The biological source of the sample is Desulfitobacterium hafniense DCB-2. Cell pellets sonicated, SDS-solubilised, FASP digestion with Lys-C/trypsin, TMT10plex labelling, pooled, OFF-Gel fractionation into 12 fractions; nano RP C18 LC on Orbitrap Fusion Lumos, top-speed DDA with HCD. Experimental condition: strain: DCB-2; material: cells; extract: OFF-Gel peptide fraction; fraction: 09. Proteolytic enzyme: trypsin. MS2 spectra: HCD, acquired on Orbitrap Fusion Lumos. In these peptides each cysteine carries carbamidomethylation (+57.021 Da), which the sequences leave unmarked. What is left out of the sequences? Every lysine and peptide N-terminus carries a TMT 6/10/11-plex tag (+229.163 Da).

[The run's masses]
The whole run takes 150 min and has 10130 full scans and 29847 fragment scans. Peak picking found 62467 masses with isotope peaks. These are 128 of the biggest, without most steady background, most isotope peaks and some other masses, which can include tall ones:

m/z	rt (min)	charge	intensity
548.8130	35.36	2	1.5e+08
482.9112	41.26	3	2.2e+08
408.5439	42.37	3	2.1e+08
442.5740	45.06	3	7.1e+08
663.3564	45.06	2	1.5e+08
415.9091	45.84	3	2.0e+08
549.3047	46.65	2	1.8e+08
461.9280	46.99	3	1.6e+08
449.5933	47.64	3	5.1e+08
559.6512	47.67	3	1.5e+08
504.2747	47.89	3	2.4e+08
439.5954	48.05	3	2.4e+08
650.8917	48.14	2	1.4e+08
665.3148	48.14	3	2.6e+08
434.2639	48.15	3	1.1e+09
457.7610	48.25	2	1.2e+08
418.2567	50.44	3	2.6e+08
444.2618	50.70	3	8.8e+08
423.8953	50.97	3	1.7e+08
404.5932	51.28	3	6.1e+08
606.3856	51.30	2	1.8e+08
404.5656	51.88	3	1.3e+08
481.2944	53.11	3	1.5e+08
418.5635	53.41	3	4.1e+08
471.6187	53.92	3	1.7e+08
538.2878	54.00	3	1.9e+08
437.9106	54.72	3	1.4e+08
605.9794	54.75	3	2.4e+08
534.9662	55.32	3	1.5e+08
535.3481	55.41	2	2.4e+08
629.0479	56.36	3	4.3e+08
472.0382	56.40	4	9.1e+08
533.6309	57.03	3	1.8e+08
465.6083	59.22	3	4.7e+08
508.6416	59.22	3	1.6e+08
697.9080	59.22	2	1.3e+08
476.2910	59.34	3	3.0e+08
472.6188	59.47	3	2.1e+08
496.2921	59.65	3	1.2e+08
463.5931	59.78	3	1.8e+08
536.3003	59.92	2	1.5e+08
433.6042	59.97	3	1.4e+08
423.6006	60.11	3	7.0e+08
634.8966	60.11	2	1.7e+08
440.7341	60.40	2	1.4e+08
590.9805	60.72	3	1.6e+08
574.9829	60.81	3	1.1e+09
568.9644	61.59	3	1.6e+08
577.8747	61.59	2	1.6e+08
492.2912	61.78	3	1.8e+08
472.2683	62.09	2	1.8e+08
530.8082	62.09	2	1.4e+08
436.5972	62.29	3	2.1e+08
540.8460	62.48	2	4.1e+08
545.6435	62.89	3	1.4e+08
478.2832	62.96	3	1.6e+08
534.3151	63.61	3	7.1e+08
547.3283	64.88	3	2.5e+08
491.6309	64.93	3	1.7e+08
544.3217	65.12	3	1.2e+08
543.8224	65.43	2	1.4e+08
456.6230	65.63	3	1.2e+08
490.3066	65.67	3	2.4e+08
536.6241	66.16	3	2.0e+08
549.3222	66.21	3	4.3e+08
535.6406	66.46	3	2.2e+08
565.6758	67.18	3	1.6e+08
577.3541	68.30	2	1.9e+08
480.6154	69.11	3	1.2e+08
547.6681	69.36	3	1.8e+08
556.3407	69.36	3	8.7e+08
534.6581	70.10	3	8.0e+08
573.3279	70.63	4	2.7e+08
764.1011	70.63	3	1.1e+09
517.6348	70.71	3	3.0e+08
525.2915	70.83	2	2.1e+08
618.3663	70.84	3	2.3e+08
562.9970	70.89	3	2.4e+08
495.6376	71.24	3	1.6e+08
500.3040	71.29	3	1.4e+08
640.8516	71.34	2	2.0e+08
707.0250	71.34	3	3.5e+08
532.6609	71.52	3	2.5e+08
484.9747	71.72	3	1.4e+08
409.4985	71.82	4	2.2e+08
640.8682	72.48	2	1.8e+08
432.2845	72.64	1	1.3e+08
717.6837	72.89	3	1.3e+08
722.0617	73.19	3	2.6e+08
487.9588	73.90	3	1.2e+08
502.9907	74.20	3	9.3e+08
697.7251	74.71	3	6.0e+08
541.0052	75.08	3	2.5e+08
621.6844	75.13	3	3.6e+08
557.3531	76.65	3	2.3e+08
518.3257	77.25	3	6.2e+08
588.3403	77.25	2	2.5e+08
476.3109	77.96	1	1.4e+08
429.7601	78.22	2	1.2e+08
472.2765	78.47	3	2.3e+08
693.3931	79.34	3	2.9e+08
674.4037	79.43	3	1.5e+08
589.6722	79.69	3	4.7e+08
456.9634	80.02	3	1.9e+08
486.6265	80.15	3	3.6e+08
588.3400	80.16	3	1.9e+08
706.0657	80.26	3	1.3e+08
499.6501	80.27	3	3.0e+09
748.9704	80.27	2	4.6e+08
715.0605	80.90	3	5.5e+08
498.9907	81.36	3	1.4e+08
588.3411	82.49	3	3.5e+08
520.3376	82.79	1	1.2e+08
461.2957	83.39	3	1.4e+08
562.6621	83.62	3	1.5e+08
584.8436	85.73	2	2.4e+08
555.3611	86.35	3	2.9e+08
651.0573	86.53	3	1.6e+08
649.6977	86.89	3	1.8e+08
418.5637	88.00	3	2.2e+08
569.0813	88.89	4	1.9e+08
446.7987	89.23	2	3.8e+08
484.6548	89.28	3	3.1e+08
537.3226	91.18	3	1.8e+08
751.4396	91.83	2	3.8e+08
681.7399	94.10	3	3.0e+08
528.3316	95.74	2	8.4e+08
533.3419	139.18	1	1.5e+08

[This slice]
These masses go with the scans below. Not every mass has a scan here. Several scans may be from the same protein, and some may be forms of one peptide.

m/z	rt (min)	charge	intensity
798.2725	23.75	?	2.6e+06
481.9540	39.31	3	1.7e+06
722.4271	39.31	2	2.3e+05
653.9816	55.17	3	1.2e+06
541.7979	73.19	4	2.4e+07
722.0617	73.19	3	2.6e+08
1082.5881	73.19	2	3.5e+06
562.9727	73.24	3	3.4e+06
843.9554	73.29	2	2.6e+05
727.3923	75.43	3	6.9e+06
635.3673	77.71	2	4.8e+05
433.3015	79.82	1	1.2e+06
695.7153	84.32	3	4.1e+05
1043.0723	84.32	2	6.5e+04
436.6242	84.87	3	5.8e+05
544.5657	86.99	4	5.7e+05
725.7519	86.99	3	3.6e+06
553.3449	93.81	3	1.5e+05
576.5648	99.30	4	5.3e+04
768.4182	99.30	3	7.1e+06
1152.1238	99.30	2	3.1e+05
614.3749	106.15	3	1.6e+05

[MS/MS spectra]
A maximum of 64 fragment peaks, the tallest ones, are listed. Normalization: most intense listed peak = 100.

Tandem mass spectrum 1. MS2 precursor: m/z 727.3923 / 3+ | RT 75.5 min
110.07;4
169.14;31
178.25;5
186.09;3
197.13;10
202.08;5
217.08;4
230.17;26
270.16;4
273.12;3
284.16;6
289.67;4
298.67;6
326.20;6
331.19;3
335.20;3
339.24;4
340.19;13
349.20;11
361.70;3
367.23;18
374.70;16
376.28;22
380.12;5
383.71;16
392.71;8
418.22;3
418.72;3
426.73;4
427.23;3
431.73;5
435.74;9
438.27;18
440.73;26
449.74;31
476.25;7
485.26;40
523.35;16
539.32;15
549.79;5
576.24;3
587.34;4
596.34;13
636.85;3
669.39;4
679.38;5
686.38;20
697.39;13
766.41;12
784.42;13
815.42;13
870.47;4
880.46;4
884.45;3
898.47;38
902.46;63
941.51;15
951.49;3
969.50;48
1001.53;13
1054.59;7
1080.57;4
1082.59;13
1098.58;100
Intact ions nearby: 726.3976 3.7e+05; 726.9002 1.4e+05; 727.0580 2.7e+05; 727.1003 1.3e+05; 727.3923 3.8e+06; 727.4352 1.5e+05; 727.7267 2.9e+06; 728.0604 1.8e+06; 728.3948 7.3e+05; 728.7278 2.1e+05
Peak assignments: 376.28 is y1, 523.35 is y2, 686.38 is y3, 815.42 is y4, 902.46 is y5, 1001.53 is y6, 1098.58 is y7, 549.79 is y7++, 367.23 is b1, 438.27 is b2, 539.32 is b3, 270.16 is b3++, 596.34 is b4, 298.67 is b4++, 697.39 is b5, 349.20 is b5++, 784.42 is b6, 392.71 is b6++, 898.47 is b7, 449.74 is b7++, 969.50 is b8, 485.26 is b8++, 1082.59 is b9, 884.45 is y5-H2O, 1080.57 is y7-H2O, 289.67 is b4-H2O++, 679.38 is b5-H2O, 340.19 is b5-H2O++, 766.41 is b6-H2O, 383.71 is b6-H2O++, 880.46 is b7-H2O, 440.73 is b7-H2O++, 951.49 is b8-H2O, 476.25 is b8-H2O++, 339.24 is a1, 669.39 is a5, 870.47 is a7, 941.51 is a8, 1054.59 is a9, 169.14 is internal PV-CO, 186.09 is internal NA, 197.13 is internal PV, 202.08 is internal SN, 217.08 is internal SE, 273.12 is internal SNA, 284.16 is internal PVS, 380.12 is internal SEM(+31.99), 576.24 is internal PVSEM(+31.99), 110.07 is imm H, 230.17 is intact tag
Match: HATGTSNAIPVSEM(+31.99)FK (highly likely)
Protein: ABC transporter substrate-binding protein (Dhaf_1947, B8FR72)

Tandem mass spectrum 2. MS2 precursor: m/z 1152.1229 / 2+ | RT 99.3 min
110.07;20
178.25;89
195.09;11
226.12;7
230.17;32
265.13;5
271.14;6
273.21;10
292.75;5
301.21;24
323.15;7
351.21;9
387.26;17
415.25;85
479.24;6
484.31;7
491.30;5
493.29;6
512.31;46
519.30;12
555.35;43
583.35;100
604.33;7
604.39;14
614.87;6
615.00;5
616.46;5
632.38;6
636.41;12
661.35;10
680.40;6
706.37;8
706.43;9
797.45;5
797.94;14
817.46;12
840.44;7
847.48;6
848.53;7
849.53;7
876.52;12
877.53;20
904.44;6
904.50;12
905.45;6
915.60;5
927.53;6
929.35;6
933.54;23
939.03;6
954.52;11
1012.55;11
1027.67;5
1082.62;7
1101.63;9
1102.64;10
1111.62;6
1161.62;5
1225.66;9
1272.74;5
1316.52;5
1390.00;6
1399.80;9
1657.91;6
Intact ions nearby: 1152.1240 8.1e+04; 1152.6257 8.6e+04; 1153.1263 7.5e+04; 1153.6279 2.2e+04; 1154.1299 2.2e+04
Peak assignments: 904.44 is y8, 301.21 is b1, 415.25 is b2, 512.31 is b3, 583.35 is b4, 680.40 is b5, 876.52 is b7, 933.54 is b8, 1101.63 is b10, 1399.80 is b13, 797.45 is b15++, 479.24 is y4-H2O, 840.44 is y8-CH4SO, 273.21 is a1, 387.26 is a2, 484.31 is a3, 555.35 is a4, 848.53 is a7, 195.09 is internal HG, 226.12 is internal GPA, 271.14 is internal GVN, 323.15 is internal GQH, 351.21 is internal PPVG, 519.30 is internal PAPPVG, 604.33 is internal PALGQH, 110.07 is imm H, 230.17 is intact tag, 849.53 is a7 iso1, 1102.64 is b10 iso1
Match: ANPAPPVGPALGQHGVNIM(+15.99)AF (almost certain)
Protein: Large ribosomal subunit protein uL11 (rplK, B8G1V0)

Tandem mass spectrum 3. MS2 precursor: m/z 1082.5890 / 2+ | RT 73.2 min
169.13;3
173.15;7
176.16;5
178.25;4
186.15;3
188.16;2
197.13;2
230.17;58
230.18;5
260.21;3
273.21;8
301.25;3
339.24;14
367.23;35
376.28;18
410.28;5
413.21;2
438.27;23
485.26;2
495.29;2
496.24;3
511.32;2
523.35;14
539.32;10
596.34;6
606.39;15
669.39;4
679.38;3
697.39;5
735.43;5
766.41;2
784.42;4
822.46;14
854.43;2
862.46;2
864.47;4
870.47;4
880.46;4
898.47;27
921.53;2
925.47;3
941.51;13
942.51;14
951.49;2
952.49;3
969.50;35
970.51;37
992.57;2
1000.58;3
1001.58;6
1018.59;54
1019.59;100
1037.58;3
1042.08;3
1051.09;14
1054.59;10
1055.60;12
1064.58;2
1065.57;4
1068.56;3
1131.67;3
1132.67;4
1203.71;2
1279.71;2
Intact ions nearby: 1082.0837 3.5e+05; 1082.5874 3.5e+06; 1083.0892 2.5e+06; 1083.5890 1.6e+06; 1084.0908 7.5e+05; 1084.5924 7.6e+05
Against scan 1, the neutral mass is about 15.99 Da lighter. Recurring here: scan 1's b4, b5, b6, b7, b8, b8++, y1 and y2.
Peak assignments: 376.28 is y1, 523.35 is y2, 367.23 is b1, 438.27 is b2, 539.32 is b3, 596.34 is b4, 697.39 is b5, 784.42 is b6, 898.47 is b7, 969.50 is b8, 485.26 is b8++, 606.39 is y3-CH4SO, 735.43 is y4-CH4SO, 822.46 is y5-CH4SO, 921.53 is y6-CH4SO, 1018.59 is y7-CH4SO, 1131.67 is y8-CH4SO, 679.38 is b5-H2O, 766.41 is b6-H2O, 880.46 is b7-H2O, 951.49 is b8-H2O, 1064.58 is b9-H2O, 339.24 is a1, 410.28 is a2, 511.32 is a3, 669.39 is a5, 870.47 is a7, 941.51 is a8, 413.21 is internal PVSE, 230.17 is intact tag, 942.51 is a8 iso1, 952.49 is b8-H2O iso1, 970.51 is b8 iso1, 1132.67 is y8-CH4SO iso1
Match: HATGTSNAIPVSEM(+15.99)FK (almost certain)
Protein: ABC transporter substrate-binding protein (Dhaf_1947, B8FR72)

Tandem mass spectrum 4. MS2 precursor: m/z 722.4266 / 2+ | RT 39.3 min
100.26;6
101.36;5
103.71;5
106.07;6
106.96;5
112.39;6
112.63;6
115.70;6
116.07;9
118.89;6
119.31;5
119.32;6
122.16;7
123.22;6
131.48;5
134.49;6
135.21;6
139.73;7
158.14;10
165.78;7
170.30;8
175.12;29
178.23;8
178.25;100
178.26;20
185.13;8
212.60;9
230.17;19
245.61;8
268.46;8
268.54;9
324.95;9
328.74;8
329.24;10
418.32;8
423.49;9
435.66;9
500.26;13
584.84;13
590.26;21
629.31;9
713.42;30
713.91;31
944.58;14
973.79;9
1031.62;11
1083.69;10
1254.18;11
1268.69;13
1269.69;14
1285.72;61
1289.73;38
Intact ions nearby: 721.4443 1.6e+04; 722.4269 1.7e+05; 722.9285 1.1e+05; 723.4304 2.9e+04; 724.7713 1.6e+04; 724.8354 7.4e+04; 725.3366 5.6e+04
Peak assignments: 175.12 is y1, 500.26 is y4, 629.31 is y5, 329.24 is b1, 944.58 is b4, 1031.62 is b5, 584.84 is b6++, 713.42 is parent-H2O++, 713.91 is parent-NH3++, 230.17 is intact tag
Match: VKEESHTR (almost certain)
Protein: AAA ATPase (Dhaf_2042, B8FRU1)

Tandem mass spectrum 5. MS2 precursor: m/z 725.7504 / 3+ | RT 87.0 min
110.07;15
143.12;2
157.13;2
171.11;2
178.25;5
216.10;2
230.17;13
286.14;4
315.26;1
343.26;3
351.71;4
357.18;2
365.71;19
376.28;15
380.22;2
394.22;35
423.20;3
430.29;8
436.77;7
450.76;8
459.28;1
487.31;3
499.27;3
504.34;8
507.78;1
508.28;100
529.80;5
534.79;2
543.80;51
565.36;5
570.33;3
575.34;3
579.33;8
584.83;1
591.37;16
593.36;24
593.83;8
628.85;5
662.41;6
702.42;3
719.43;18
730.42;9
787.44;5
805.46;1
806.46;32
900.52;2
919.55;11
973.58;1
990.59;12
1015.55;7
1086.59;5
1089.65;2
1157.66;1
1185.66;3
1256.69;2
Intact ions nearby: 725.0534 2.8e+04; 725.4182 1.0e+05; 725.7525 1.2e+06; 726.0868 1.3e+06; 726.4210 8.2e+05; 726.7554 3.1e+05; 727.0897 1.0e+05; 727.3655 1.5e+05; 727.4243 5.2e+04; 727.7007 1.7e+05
Peak assignments: 376.28 is y1, 504.34 is y2, 591.37 is y3, 662.41 is y4, 719.43 is y5, 806.46 is y6, 919.55 is y7, 990.59 is y8, 1089.65 is y9, 343.26 is b1, 430.29 is b2, 593.36 is b3, 730.42 is b4, 365.71 is b4++, 787.44 is b5, 394.22 is b5++, 900.52 is b6, 450.76 is b6++, 1015.55 is b7, 508.28 is b7++, 1086.59 is b8, 543.80 is b8++, 1185.66 is b9, 1256.69 is b10, 628.85 is b10++, 487.31 is y2-NH3, 575.34 is b3-H2O, 499.27 is b7-H2O++, 534.79 is b8-H2O++, 315.26 is a1, 565.36 is a3, 702.42 is a4, 1157.66 is a9, 143.12 is internal GL-CO, 171.11 is internal GL, 216.10 is internal SQ, 286.14 is internal GLD, 357.18 is internal GLDA, 423.20 is internal HGLD, 110.07 is imm H, 230.17 is intact tag
Match: LSYHGLDAVAISGASQK (almost certain)
Protein: DEAD/DEAH box helicase domain protein (Dhaf_2927, B8FYM7)

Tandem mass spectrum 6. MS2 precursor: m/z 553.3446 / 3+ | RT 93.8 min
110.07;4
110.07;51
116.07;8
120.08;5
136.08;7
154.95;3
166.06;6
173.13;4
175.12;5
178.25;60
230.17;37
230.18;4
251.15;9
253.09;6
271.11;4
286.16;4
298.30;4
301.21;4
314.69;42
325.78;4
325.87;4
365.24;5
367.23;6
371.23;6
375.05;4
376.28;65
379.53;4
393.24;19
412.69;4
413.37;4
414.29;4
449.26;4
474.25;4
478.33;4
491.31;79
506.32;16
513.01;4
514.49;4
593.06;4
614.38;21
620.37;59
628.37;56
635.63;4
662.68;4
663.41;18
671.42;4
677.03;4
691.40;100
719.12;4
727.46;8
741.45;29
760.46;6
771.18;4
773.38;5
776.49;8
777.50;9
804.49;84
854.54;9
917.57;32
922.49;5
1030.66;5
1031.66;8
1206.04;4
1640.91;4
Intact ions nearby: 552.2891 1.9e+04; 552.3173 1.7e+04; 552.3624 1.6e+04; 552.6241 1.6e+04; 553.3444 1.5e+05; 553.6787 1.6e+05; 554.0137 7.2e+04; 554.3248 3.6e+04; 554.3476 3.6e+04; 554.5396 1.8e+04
Peak assignments: 376.28 is y1, 491.31 is y2, 628.37 is y3, 314.69 is y3++, 741.45 is y4, 371.23 is y4++, 854.54 is y5, 393.24 is b1, 506.32 is b2, 620.37 is b3, 691.40 is b4, 804.49 is b5, 917.57 is b6, 1030.66 is b7, 365.24 is a1, 478.33 is a2, 663.41 is a4, 776.49 is a5, 251.15 is internal LH, 253.09 is internal HD, 110.07 is imm H, 136.08 is imm Y, 230.17 is intact tag
Match: YLNALILHDK (almost certain)
Protein: Transcriptional regulator, CdaR (Dhaf_3770, B8FRM6)

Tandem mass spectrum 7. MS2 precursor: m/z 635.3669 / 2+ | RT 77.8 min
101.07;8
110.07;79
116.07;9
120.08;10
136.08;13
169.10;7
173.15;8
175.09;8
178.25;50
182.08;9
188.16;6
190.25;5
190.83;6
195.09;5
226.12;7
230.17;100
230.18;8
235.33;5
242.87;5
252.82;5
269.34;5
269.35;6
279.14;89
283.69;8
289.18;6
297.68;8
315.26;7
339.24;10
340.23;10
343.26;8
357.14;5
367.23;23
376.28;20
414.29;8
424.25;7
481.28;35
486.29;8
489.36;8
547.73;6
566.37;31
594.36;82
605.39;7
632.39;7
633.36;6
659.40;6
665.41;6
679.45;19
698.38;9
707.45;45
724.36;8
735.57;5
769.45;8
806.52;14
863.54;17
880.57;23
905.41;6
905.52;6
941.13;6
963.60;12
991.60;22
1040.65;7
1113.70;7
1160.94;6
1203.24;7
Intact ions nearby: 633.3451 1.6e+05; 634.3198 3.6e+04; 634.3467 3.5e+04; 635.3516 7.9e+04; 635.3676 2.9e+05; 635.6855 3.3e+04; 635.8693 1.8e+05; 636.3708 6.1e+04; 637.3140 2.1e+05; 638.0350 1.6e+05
Peak assignments: 182.08 is y1, 279.14 is y2, 367.23 is b1, 424.25 is b2, 481.28 is b3, 594.36 is b4, 707.45 is b5, 806.52 is b6, 863.54 is b7, 991.60 is b8, 339.24 is a1, 566.37 is a4, 679.45 is a5, 963.60 is a8, 226.12 is internal QP, 101.07 is imm Q, 110.07 is imm H, 136.08 is imm Y, 230.17 is intact tag
Match: HGGLIVGQPY (almost certain)
Protein: NADH:flavin oxidoreductase/NADH oxidase (Dhaf_1023, B8FZK9)

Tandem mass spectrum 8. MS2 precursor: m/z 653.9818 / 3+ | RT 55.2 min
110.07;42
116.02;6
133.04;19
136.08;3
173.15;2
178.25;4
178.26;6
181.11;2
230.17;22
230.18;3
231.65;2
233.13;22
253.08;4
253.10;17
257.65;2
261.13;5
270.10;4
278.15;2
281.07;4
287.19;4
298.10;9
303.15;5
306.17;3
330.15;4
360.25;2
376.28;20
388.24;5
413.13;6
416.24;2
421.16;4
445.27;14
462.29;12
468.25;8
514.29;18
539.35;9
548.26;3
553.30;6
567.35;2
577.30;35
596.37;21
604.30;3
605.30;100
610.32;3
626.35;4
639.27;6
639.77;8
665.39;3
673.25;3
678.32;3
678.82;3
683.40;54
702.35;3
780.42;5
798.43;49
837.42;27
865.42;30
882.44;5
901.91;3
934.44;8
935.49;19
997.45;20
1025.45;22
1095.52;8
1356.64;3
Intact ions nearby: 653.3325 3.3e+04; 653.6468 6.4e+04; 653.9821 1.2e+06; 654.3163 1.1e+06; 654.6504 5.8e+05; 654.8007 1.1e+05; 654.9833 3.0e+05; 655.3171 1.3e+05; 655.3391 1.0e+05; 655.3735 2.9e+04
Peak assignments: 376.28 is y1, 539.35 is y2, 596.37 is y3, 683.40 is y4, 798.43 is y5, 935.49 is y6, 468.25 is y6++, 1095.52 is y7, 548.26 is y7++, 678.32 is y9++, 287.19 is b1, 388.24 is b2, 445.27 is b3, 605.30 is b4, 702.35 is b5, 865.42 is b6, 1025.45 is b7, 639.27 is b9++, 665.39 is y4-H2O, 780.42 is y5-H2O, 360.25 is a2, 577.30 is a4, 837.42 is a6, 997.45 is a7, 233.13 is internal PY-CO, 253.10 is internal HD, 261.13 is internal PY, 270.10 is internal CH-CO, 298.10 is internal CH, 413.13 is internal CHD, 421.16 is internal CPY, 673.25 is internal PYCHD, 110.07 is imm H, 133.04 is imm C(cam), 136.08 is imm Y, 230.17 is intact tag, 639.77 is b9++ iso1, 678.82 is y9++ iso1
Match: GTGCPYCHDSGYK (almost certain)
Protein: Type II secretion system protein E (Dhaf_3555, B8FQB2)

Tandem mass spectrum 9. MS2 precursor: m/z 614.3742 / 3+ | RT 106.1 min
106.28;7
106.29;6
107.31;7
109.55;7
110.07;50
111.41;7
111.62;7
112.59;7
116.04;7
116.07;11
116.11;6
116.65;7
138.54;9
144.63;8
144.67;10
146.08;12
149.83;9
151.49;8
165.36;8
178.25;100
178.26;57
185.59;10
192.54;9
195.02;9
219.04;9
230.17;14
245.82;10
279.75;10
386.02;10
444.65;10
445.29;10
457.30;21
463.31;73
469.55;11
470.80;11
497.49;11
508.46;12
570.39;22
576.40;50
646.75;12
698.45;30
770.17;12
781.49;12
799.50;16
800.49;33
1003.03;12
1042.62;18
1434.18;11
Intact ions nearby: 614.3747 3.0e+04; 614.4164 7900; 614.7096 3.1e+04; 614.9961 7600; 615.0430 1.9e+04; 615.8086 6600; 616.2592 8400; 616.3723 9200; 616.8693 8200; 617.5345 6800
Peak assignments: 463.31 is y2, 576.40 is y3, 800.49 is y5, 1042.62 is y7, 457.30 is b2, 570.39 is b3, 698.45 is b4, 799.50 is b5, 781.49 is b5-H2O, 110.07 is imm H, 230.17 is intact tag
Match: NILQTLESHLSK (almost certain)
Protein: AAA ATPase (Dhaf_2042, B8FRU1)

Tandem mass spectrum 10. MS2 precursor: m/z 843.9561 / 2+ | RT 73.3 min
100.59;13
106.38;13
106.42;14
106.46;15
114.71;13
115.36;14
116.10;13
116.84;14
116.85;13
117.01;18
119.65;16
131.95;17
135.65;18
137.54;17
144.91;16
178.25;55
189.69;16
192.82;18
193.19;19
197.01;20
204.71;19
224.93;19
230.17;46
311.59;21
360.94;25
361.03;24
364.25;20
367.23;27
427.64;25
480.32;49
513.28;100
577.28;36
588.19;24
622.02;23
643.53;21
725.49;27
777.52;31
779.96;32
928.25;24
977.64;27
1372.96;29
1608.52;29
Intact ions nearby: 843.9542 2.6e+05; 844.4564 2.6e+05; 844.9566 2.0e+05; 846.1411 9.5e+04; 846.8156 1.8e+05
Peak assignments: 577.28 is y5, 367.23 is b1, 480.32 is b2, 777.52 is b5, 230.17 is intact tag
Match: HIAILAM(+15.99)DPM(+15.99)TGR (highly likely)
Protein: Peptidoglycan glycosyltransferase (Dhaf_2771, B8FX76)

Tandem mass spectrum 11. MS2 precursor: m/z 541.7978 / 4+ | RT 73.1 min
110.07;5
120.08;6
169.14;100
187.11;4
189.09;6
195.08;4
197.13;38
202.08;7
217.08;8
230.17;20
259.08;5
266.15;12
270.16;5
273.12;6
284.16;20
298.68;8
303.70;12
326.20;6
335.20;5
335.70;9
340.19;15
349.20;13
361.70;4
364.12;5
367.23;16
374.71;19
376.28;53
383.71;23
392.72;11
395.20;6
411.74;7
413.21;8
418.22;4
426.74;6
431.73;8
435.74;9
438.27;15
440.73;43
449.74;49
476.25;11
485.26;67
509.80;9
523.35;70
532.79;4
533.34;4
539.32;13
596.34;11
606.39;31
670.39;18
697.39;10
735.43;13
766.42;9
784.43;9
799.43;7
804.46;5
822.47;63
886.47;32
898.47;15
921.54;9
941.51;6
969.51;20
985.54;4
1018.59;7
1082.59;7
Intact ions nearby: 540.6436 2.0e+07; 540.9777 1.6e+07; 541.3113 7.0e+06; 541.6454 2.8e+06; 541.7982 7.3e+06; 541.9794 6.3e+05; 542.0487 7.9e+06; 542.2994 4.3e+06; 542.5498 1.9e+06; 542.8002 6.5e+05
The same neutral mass as scan 3, in a different charge state and at about the same time. The peaks in common include scan 3's b4, b5, b6, b7, b8, b8++, y1 and y2.
Peak assignments: 376.28 is y1, 523.35 is y2, 670.39 is y3, 335.70 is y3++, 799.43 is y4, 886.47 is y5, 985.54 is y6, 367.23 is b1, 438.27 is b2, 539.32 is b3, 270.16 is b3++, 596.34 is b4, 298.68 is b4++, 697.39 is b5, 349.20 is b5++, 784.43 is b6, 392.72 is b6++, 898.47 is b7, 449.74 is b7++, 969.51 is b8, 485.26 is b8++, 1082.59 is b9, 606.39 is y3-CH4SO, 303.70 is y3-CH4SO++, 735.43 is y4-CH4SO, 822.47 is y5-CH4SO, 921.54 is y6-CH4SO, 1018.59 is y7-CH4SO, 340.19 is b5-H2O++, 766.42 is b6-H2O, 383.71 is b6-H2O++, 440.73 is b7-H2O++, 476.25 is b8-H2O++, 532.79 is b9-H2O++, 941.51 is a8, 169.14 is internal PV-CO, 187.11 is internal VS, 189.09 is internal TS, 197.13 is internal PV, 202.08 is internal SN, 217.08 is internal SE, 266.15 is internal PVS-H2O, 273.12 is internal SNA, 284.16 is internal PVS, 364.12 is internal SEM(+15.99), 413.21 is internal PVSE, 110.07 is imm H, 120.08 is imm F, 230.17 is intact tag
Match: HATGTSNAIPVSEM(+15.99)FK (almost certain)
Protein: ABC transporter substrate-binding protein (Dhaf_1947, B8FR72)

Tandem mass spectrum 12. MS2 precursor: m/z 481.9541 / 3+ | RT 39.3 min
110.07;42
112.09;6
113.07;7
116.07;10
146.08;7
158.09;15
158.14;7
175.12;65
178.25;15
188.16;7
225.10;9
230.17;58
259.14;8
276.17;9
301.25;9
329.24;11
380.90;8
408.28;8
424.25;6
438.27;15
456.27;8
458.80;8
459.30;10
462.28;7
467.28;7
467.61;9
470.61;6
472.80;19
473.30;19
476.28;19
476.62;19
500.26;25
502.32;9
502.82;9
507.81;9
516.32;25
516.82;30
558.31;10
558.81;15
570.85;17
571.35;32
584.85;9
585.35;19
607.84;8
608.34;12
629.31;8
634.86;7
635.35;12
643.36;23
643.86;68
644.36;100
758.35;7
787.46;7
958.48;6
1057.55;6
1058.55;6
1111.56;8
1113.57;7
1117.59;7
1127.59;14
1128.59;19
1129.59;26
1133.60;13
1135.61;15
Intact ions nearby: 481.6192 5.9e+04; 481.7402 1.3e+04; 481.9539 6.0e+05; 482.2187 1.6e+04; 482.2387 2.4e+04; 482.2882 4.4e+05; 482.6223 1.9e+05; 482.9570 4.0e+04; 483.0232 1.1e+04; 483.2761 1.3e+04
Same neutral mass as scan 4, at another charge and at about the same time. Shared peaks include that scan's b1, b6++, y1, y4 and y5.
Peak assignments: 175.12 is y1, 276.17 is y2, 500.26 is y4, 629.31 is y5, 758.35 is y6, 558.31 is y7++, 329.24 is b1, 408.28 is b3++, 472.80 is b4++, 516.32 is b5++, 584.85 is b6++, 158.09 is y1-NH3, 259.14 is y2-NH3, 301.25 is a1, 110.07 is imm H, 112.09 is imm R-NH3, 230.17 is intact tag, 473.30 is b4++ iso1, 516.82 is b5++ iso1
Match: VKEESHTR (almost certain)
Protein: AAA ATPase (Dhaf_2042, B8FRU1)

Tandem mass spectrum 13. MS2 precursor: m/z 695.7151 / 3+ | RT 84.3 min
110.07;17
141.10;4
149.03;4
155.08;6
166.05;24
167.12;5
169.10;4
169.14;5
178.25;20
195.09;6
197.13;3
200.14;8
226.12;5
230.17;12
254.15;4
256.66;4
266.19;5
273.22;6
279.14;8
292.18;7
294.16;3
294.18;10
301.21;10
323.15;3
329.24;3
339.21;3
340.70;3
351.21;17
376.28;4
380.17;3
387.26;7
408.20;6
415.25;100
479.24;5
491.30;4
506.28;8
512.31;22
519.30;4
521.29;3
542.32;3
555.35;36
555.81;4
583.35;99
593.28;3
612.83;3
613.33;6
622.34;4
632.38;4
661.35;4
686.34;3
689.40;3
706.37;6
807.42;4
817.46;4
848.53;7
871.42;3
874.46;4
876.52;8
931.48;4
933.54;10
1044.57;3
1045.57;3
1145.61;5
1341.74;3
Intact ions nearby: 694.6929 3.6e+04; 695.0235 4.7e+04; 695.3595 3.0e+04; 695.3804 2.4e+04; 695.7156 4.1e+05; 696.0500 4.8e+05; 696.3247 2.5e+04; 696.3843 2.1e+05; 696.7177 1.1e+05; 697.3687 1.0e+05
Relative to scan 2, this peptide measures about 218.11 Da lighter. Recurring here: scan 2's b1, b2, b3, b4, b7 and b8. Moved by the same mass: scan 2's y8 to 686.34 (y6 here).
Peak assignments: 166.05 is y1, 279.14 is y2, 686.34 is y6, 871.42 is y8, 301.21 is b1, 415.25 is b2, 512.31 is b3, 583.35 is b4, 876.52 is b7, 933.54 is b8, 622.34 is y6-CH4SO, 807.42 is y8-CH4SO, 1145.61 is y12-CH4SO, 1341.74 is y14-CH4SO, 273.22 is a1, 387.26 is a2, 555.35 is a4, 848.53 is a7, 141.10 is internal PA-CO, 155.08 is internal GP, 169.10 is internal PA, 169.14 is internal PV-CO, 195.09 is internal HG, 197.13 is internal PV, 226.12 is internal GPA, 254.15 is internal PVG, 294.16 is internal HGV, 294.18 is internal PPV, 323.15 is internal GQH, 339.21 is internal GPAL, 351.21 is internal PPVG, 380.17 is internal GQHG, 408.20 is internal HGVN, 519.30 is internal PAPPVG, 110.07 is imm H, 230.17 is intact tag
Match: ANPAPPVGPALGQHGVNIM(+15.99) (almost certain)
Protein: Large ribosomal subunit protein uL11 (rplK, B8G1V0)

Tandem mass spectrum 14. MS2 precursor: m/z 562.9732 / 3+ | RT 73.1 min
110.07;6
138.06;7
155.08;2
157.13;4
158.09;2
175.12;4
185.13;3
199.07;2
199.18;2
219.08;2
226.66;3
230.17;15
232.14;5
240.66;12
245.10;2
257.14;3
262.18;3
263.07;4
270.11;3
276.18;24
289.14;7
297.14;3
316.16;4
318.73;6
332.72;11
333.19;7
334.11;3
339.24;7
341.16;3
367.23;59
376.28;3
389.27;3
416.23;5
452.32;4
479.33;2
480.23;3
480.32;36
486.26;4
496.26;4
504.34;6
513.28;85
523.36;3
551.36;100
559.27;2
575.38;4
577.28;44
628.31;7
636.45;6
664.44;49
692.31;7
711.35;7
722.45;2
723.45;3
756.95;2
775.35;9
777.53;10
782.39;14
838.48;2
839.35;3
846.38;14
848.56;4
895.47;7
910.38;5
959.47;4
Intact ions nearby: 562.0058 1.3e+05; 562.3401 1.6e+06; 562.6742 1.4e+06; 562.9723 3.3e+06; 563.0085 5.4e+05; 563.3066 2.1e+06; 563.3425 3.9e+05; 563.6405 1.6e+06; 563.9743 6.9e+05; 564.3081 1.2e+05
Same neutral mass as scan 10, in a different charge state and at about the same time. The peaks in common include that scan's b1, b2, b5 and y5.
Peak assignments: 175.12 is y1, 232.14 is y2, 333.19 is y3, 480.23 is y4, 577.28 is y5, 289.14 is y5++, 692.31 is y6, 839.35 is y7, 910.38 is y8, 367.23 is b1, 480.32 is b2, 240.66 is b2++, 551.36 is b3, 276.18 is b3++, 664.44 is b4, 332.72 is b4++, 777.53 is b5, 389.27 is b5++, 848.56 is b6, 158.09 is y1-NH3, 316.16 is y3-NH3, 416.23 is y4-CH4SO, 513.28 is y5-CH4SO, 559.27 is y5-H2O, 257.14 is y5-CH4SO++, 628.31 is y6-CH4SO, 775.35 is y7-CH4SO, 846.38 is y8-CH4SO, 959.47 is y9-CH4SO, 339.24 is a1, 452.32 is a2, 523.36 is a3, 636.45 is a4, 157.13 is internal IA-CO, 185.13 is internal IA, 219.08 is internal AM(+15.99), 245.10 is internal PM(+15.99), 263.07 is internal M(+15.99)D, 334.11 is internal AM(+15.99)D, 110.07 is imm H, 230.17 is intact tag
Match: HIAILAM(+15.99)DPM(+15.99)TGR (almost certain)
Protein: Peptidoglycan glycosyltransferase (Dhaf_2771, B8FX76)

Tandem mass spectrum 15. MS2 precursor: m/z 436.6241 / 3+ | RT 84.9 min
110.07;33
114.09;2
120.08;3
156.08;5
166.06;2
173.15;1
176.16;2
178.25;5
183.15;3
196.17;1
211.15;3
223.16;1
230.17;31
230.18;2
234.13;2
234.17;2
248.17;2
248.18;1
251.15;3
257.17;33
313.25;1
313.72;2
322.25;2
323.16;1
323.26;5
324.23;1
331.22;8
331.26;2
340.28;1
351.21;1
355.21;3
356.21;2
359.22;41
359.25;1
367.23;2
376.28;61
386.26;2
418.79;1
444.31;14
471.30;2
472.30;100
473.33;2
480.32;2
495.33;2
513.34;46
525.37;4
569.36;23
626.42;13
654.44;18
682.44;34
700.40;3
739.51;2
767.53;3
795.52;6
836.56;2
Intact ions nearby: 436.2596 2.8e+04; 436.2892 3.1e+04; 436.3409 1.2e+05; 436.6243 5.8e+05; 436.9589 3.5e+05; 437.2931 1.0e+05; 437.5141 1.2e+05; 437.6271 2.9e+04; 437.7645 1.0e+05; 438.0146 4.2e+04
Peak assignments: 376.28 is y1, 513.34 is y2, 257.17 is y2++, 626.42 is y3, 313.72 is y3++, 739.51 is y4, 836.56 is y5, 418.79 is y5++, 359.22 is b1, 472.30 is b2, 569.36 is b3, 682.44 is b4, 795.52 is b5, 359.25 is y1-NH3, 495.33 is y2-H2O, 331.22 is a1, 444.31 is a2, 654.44 is a4, 767.53 is a5, 183.15 is internal LP-CO, 211.15 is internal LP, 223.16 is internal LH-CO, 251.15 is internal LH, 324.23 is internal LPL, 110.07 is imm H, 230.17 is intact tag
Match: ELPLLHK (almost certain)
Protein: DEAD/DEAH box helicase domain protein (Dhaf_2927, B8FYM7)

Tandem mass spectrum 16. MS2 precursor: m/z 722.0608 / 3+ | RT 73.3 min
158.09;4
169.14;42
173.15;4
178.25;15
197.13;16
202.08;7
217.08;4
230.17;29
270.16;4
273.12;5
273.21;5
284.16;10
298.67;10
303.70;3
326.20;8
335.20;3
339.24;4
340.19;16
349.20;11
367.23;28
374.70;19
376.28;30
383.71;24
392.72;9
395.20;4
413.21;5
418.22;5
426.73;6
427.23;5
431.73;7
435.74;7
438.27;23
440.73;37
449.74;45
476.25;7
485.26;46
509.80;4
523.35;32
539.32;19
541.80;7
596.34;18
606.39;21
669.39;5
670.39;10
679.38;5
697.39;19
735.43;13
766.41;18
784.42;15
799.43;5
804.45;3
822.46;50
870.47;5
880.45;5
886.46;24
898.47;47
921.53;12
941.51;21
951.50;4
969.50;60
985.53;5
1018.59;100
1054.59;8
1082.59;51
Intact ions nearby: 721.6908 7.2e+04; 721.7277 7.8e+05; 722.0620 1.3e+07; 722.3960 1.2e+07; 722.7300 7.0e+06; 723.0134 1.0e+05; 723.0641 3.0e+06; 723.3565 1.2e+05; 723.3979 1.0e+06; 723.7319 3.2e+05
Same neutral mass as scan 11, in a different charge state and at about the same time. The peaks in common include that scan's b8++, b9, y1, y2, y3, y4, y5 and y6.
Peak assignments: 376.28 is y1, 523.35 is y2, 670.39 is y3, 799.43 is y4, 886.46 is y5, 985.53 is y6, 367.23 is b1, 438.27 is b2, 539.32 is b3, 270.16 is b3++, 596.34 is b4, 298.67 is b4++, 697.39 is b5, 349.20 is b5++, 784.42 is b6, 392.72 is b6++, 898.47 is b7, 449.74 is b7++, 969.50 is b8, 485.26 is b8++, 1082.59 is b9, 541.80 is b9++, 606.39 is y3-CH4SO, 735.43 is y4-CH4SO, 822.46 is y5-CH4SO, 921.53 is y6-CH4SO, 1018.59 is y7-CH4SO, 679.38 is b5-H2O, 340.19 is b5-H2O++, 766.41 is b6-H2O, 383.71 is b6-H2O++, 880.45 is b7-H2O, 440.73 is b7-H2O++, 951.50 is b8-H2O, 476.25 is b8-H2O++, 339.24 is a1, 669.39 is a5, 870.47 is a7, 941.51 is a8, 1054.59 is a9, 169.14 is internal PV-CO, 197.13 is internal PV, 202.08 is internal SN, 217.08 is internal SE, 273.12 is internal SNA, 284.16 is internal PVS, 413.21 is internal PVSE, 230.17 is intact tag
Match: HATGTSNAIPVSEM(+15.99)FK (almost certain)
Protein: ABC transporter substrate-binding protein (Dhaf_1947, B8FR72)

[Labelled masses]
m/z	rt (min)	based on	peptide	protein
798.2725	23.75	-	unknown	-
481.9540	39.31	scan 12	VKEESHTR	AAA ATPase (B8FRU1)
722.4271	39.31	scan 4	VKEESHTR	AAA ATPase (B8FRU1)
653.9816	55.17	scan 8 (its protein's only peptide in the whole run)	GTGCPYCHDSGYK	Type II secretion system protein E (B8FQB2) (rests on one peptide)
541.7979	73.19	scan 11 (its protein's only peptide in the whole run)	HATGTSNAIPVSEM(+15.99)FK	ABC transporter substrate-binding protein (B8FR72) (rests on one peptide)
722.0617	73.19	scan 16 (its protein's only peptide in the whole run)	HATGTSNAIPVSEM(+15.99)FK	ABC transporter substrate-binding protein (B8FR72) (rests on one peptide)
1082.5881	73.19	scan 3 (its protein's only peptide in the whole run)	HATGTSNAIPVSEM(+15.99)FK	ABC transporter substrate-binding protein (B8FR72) (rests on one peptide)
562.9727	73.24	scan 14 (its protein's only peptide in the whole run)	HIAILAM(+15.99)DPM(+15.99)TGR	Peptidoglycan glycosyltransferase (B8FX76) (rests on one peptide)
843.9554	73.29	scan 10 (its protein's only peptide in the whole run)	HIAILAM(+15.99)DPM(+15.99)TGR	Peptidoglycan glycosyltransferase (B8FX76) (rests on one peptide)
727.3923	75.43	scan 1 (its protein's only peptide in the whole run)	HATGTSNAIPVSEM(+31.99)FK	ABC transporter substrate-binding protein (B8FR72) (rests on one peptide)
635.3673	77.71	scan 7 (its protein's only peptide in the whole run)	HGGLIVGQPY	NADH:flavin oxidoreductase/NADH oxidase (B8FZK9) (rests on one peptide)
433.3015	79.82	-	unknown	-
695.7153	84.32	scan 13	ANPAPPVGPALGQHGVNIM(+15.99)	rplK
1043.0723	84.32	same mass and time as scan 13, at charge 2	ANPAPPVGPALGQHGVNIM(+15.99)	rplK
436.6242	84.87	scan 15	ELPLLHK	DEAD/DEAH box helicase domain protein (B8FYM7)
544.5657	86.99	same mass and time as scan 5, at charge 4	LSYHGLDAVAISGASQK	DEAD/DEAH box helicase domain protein (B8FYM7)
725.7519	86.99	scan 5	LSYHGLDAVAISGASQK	DEAD/DEAH box helicase domain protein (B8FYM7)
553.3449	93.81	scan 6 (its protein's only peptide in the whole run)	YLNALILHDK	Transcriptional regulator, CdaR (B8FRM6) (rests on one peptide)
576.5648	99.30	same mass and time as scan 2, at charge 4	ANPAPPVGPALGQHGVNIM(+15.99)AF	rplK
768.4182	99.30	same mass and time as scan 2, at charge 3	ANPAPPVGPALGQHGVNIM(+15.99)AF	rplK
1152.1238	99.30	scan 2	ANPAPPVGPALGQHGVNIM(+15.99)AF	rplK
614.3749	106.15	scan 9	NILQTLESHLSK	AAA ATPase (B8FRU1)

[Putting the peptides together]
- Scans 2 and 13: 2 peptides of Large ribosomal subunit protein uL11 (rplK, B8G1V0). These scans cover residues 18-38 of its 142 residues.
- Scans 4, 9 and 12: 2 peptides of AAA ATPase (Dhaf_2042, B8FRU1). These scans cover residues 307-314 and 321-332 of its 396 residues.
- Scans 5 and 15: 2 peptides of DEAD/DEAH box helicase domain protein (Dhaf_2927, B8FYM7). These scans cover residues 268-284 and 356-362 of its 443 residues.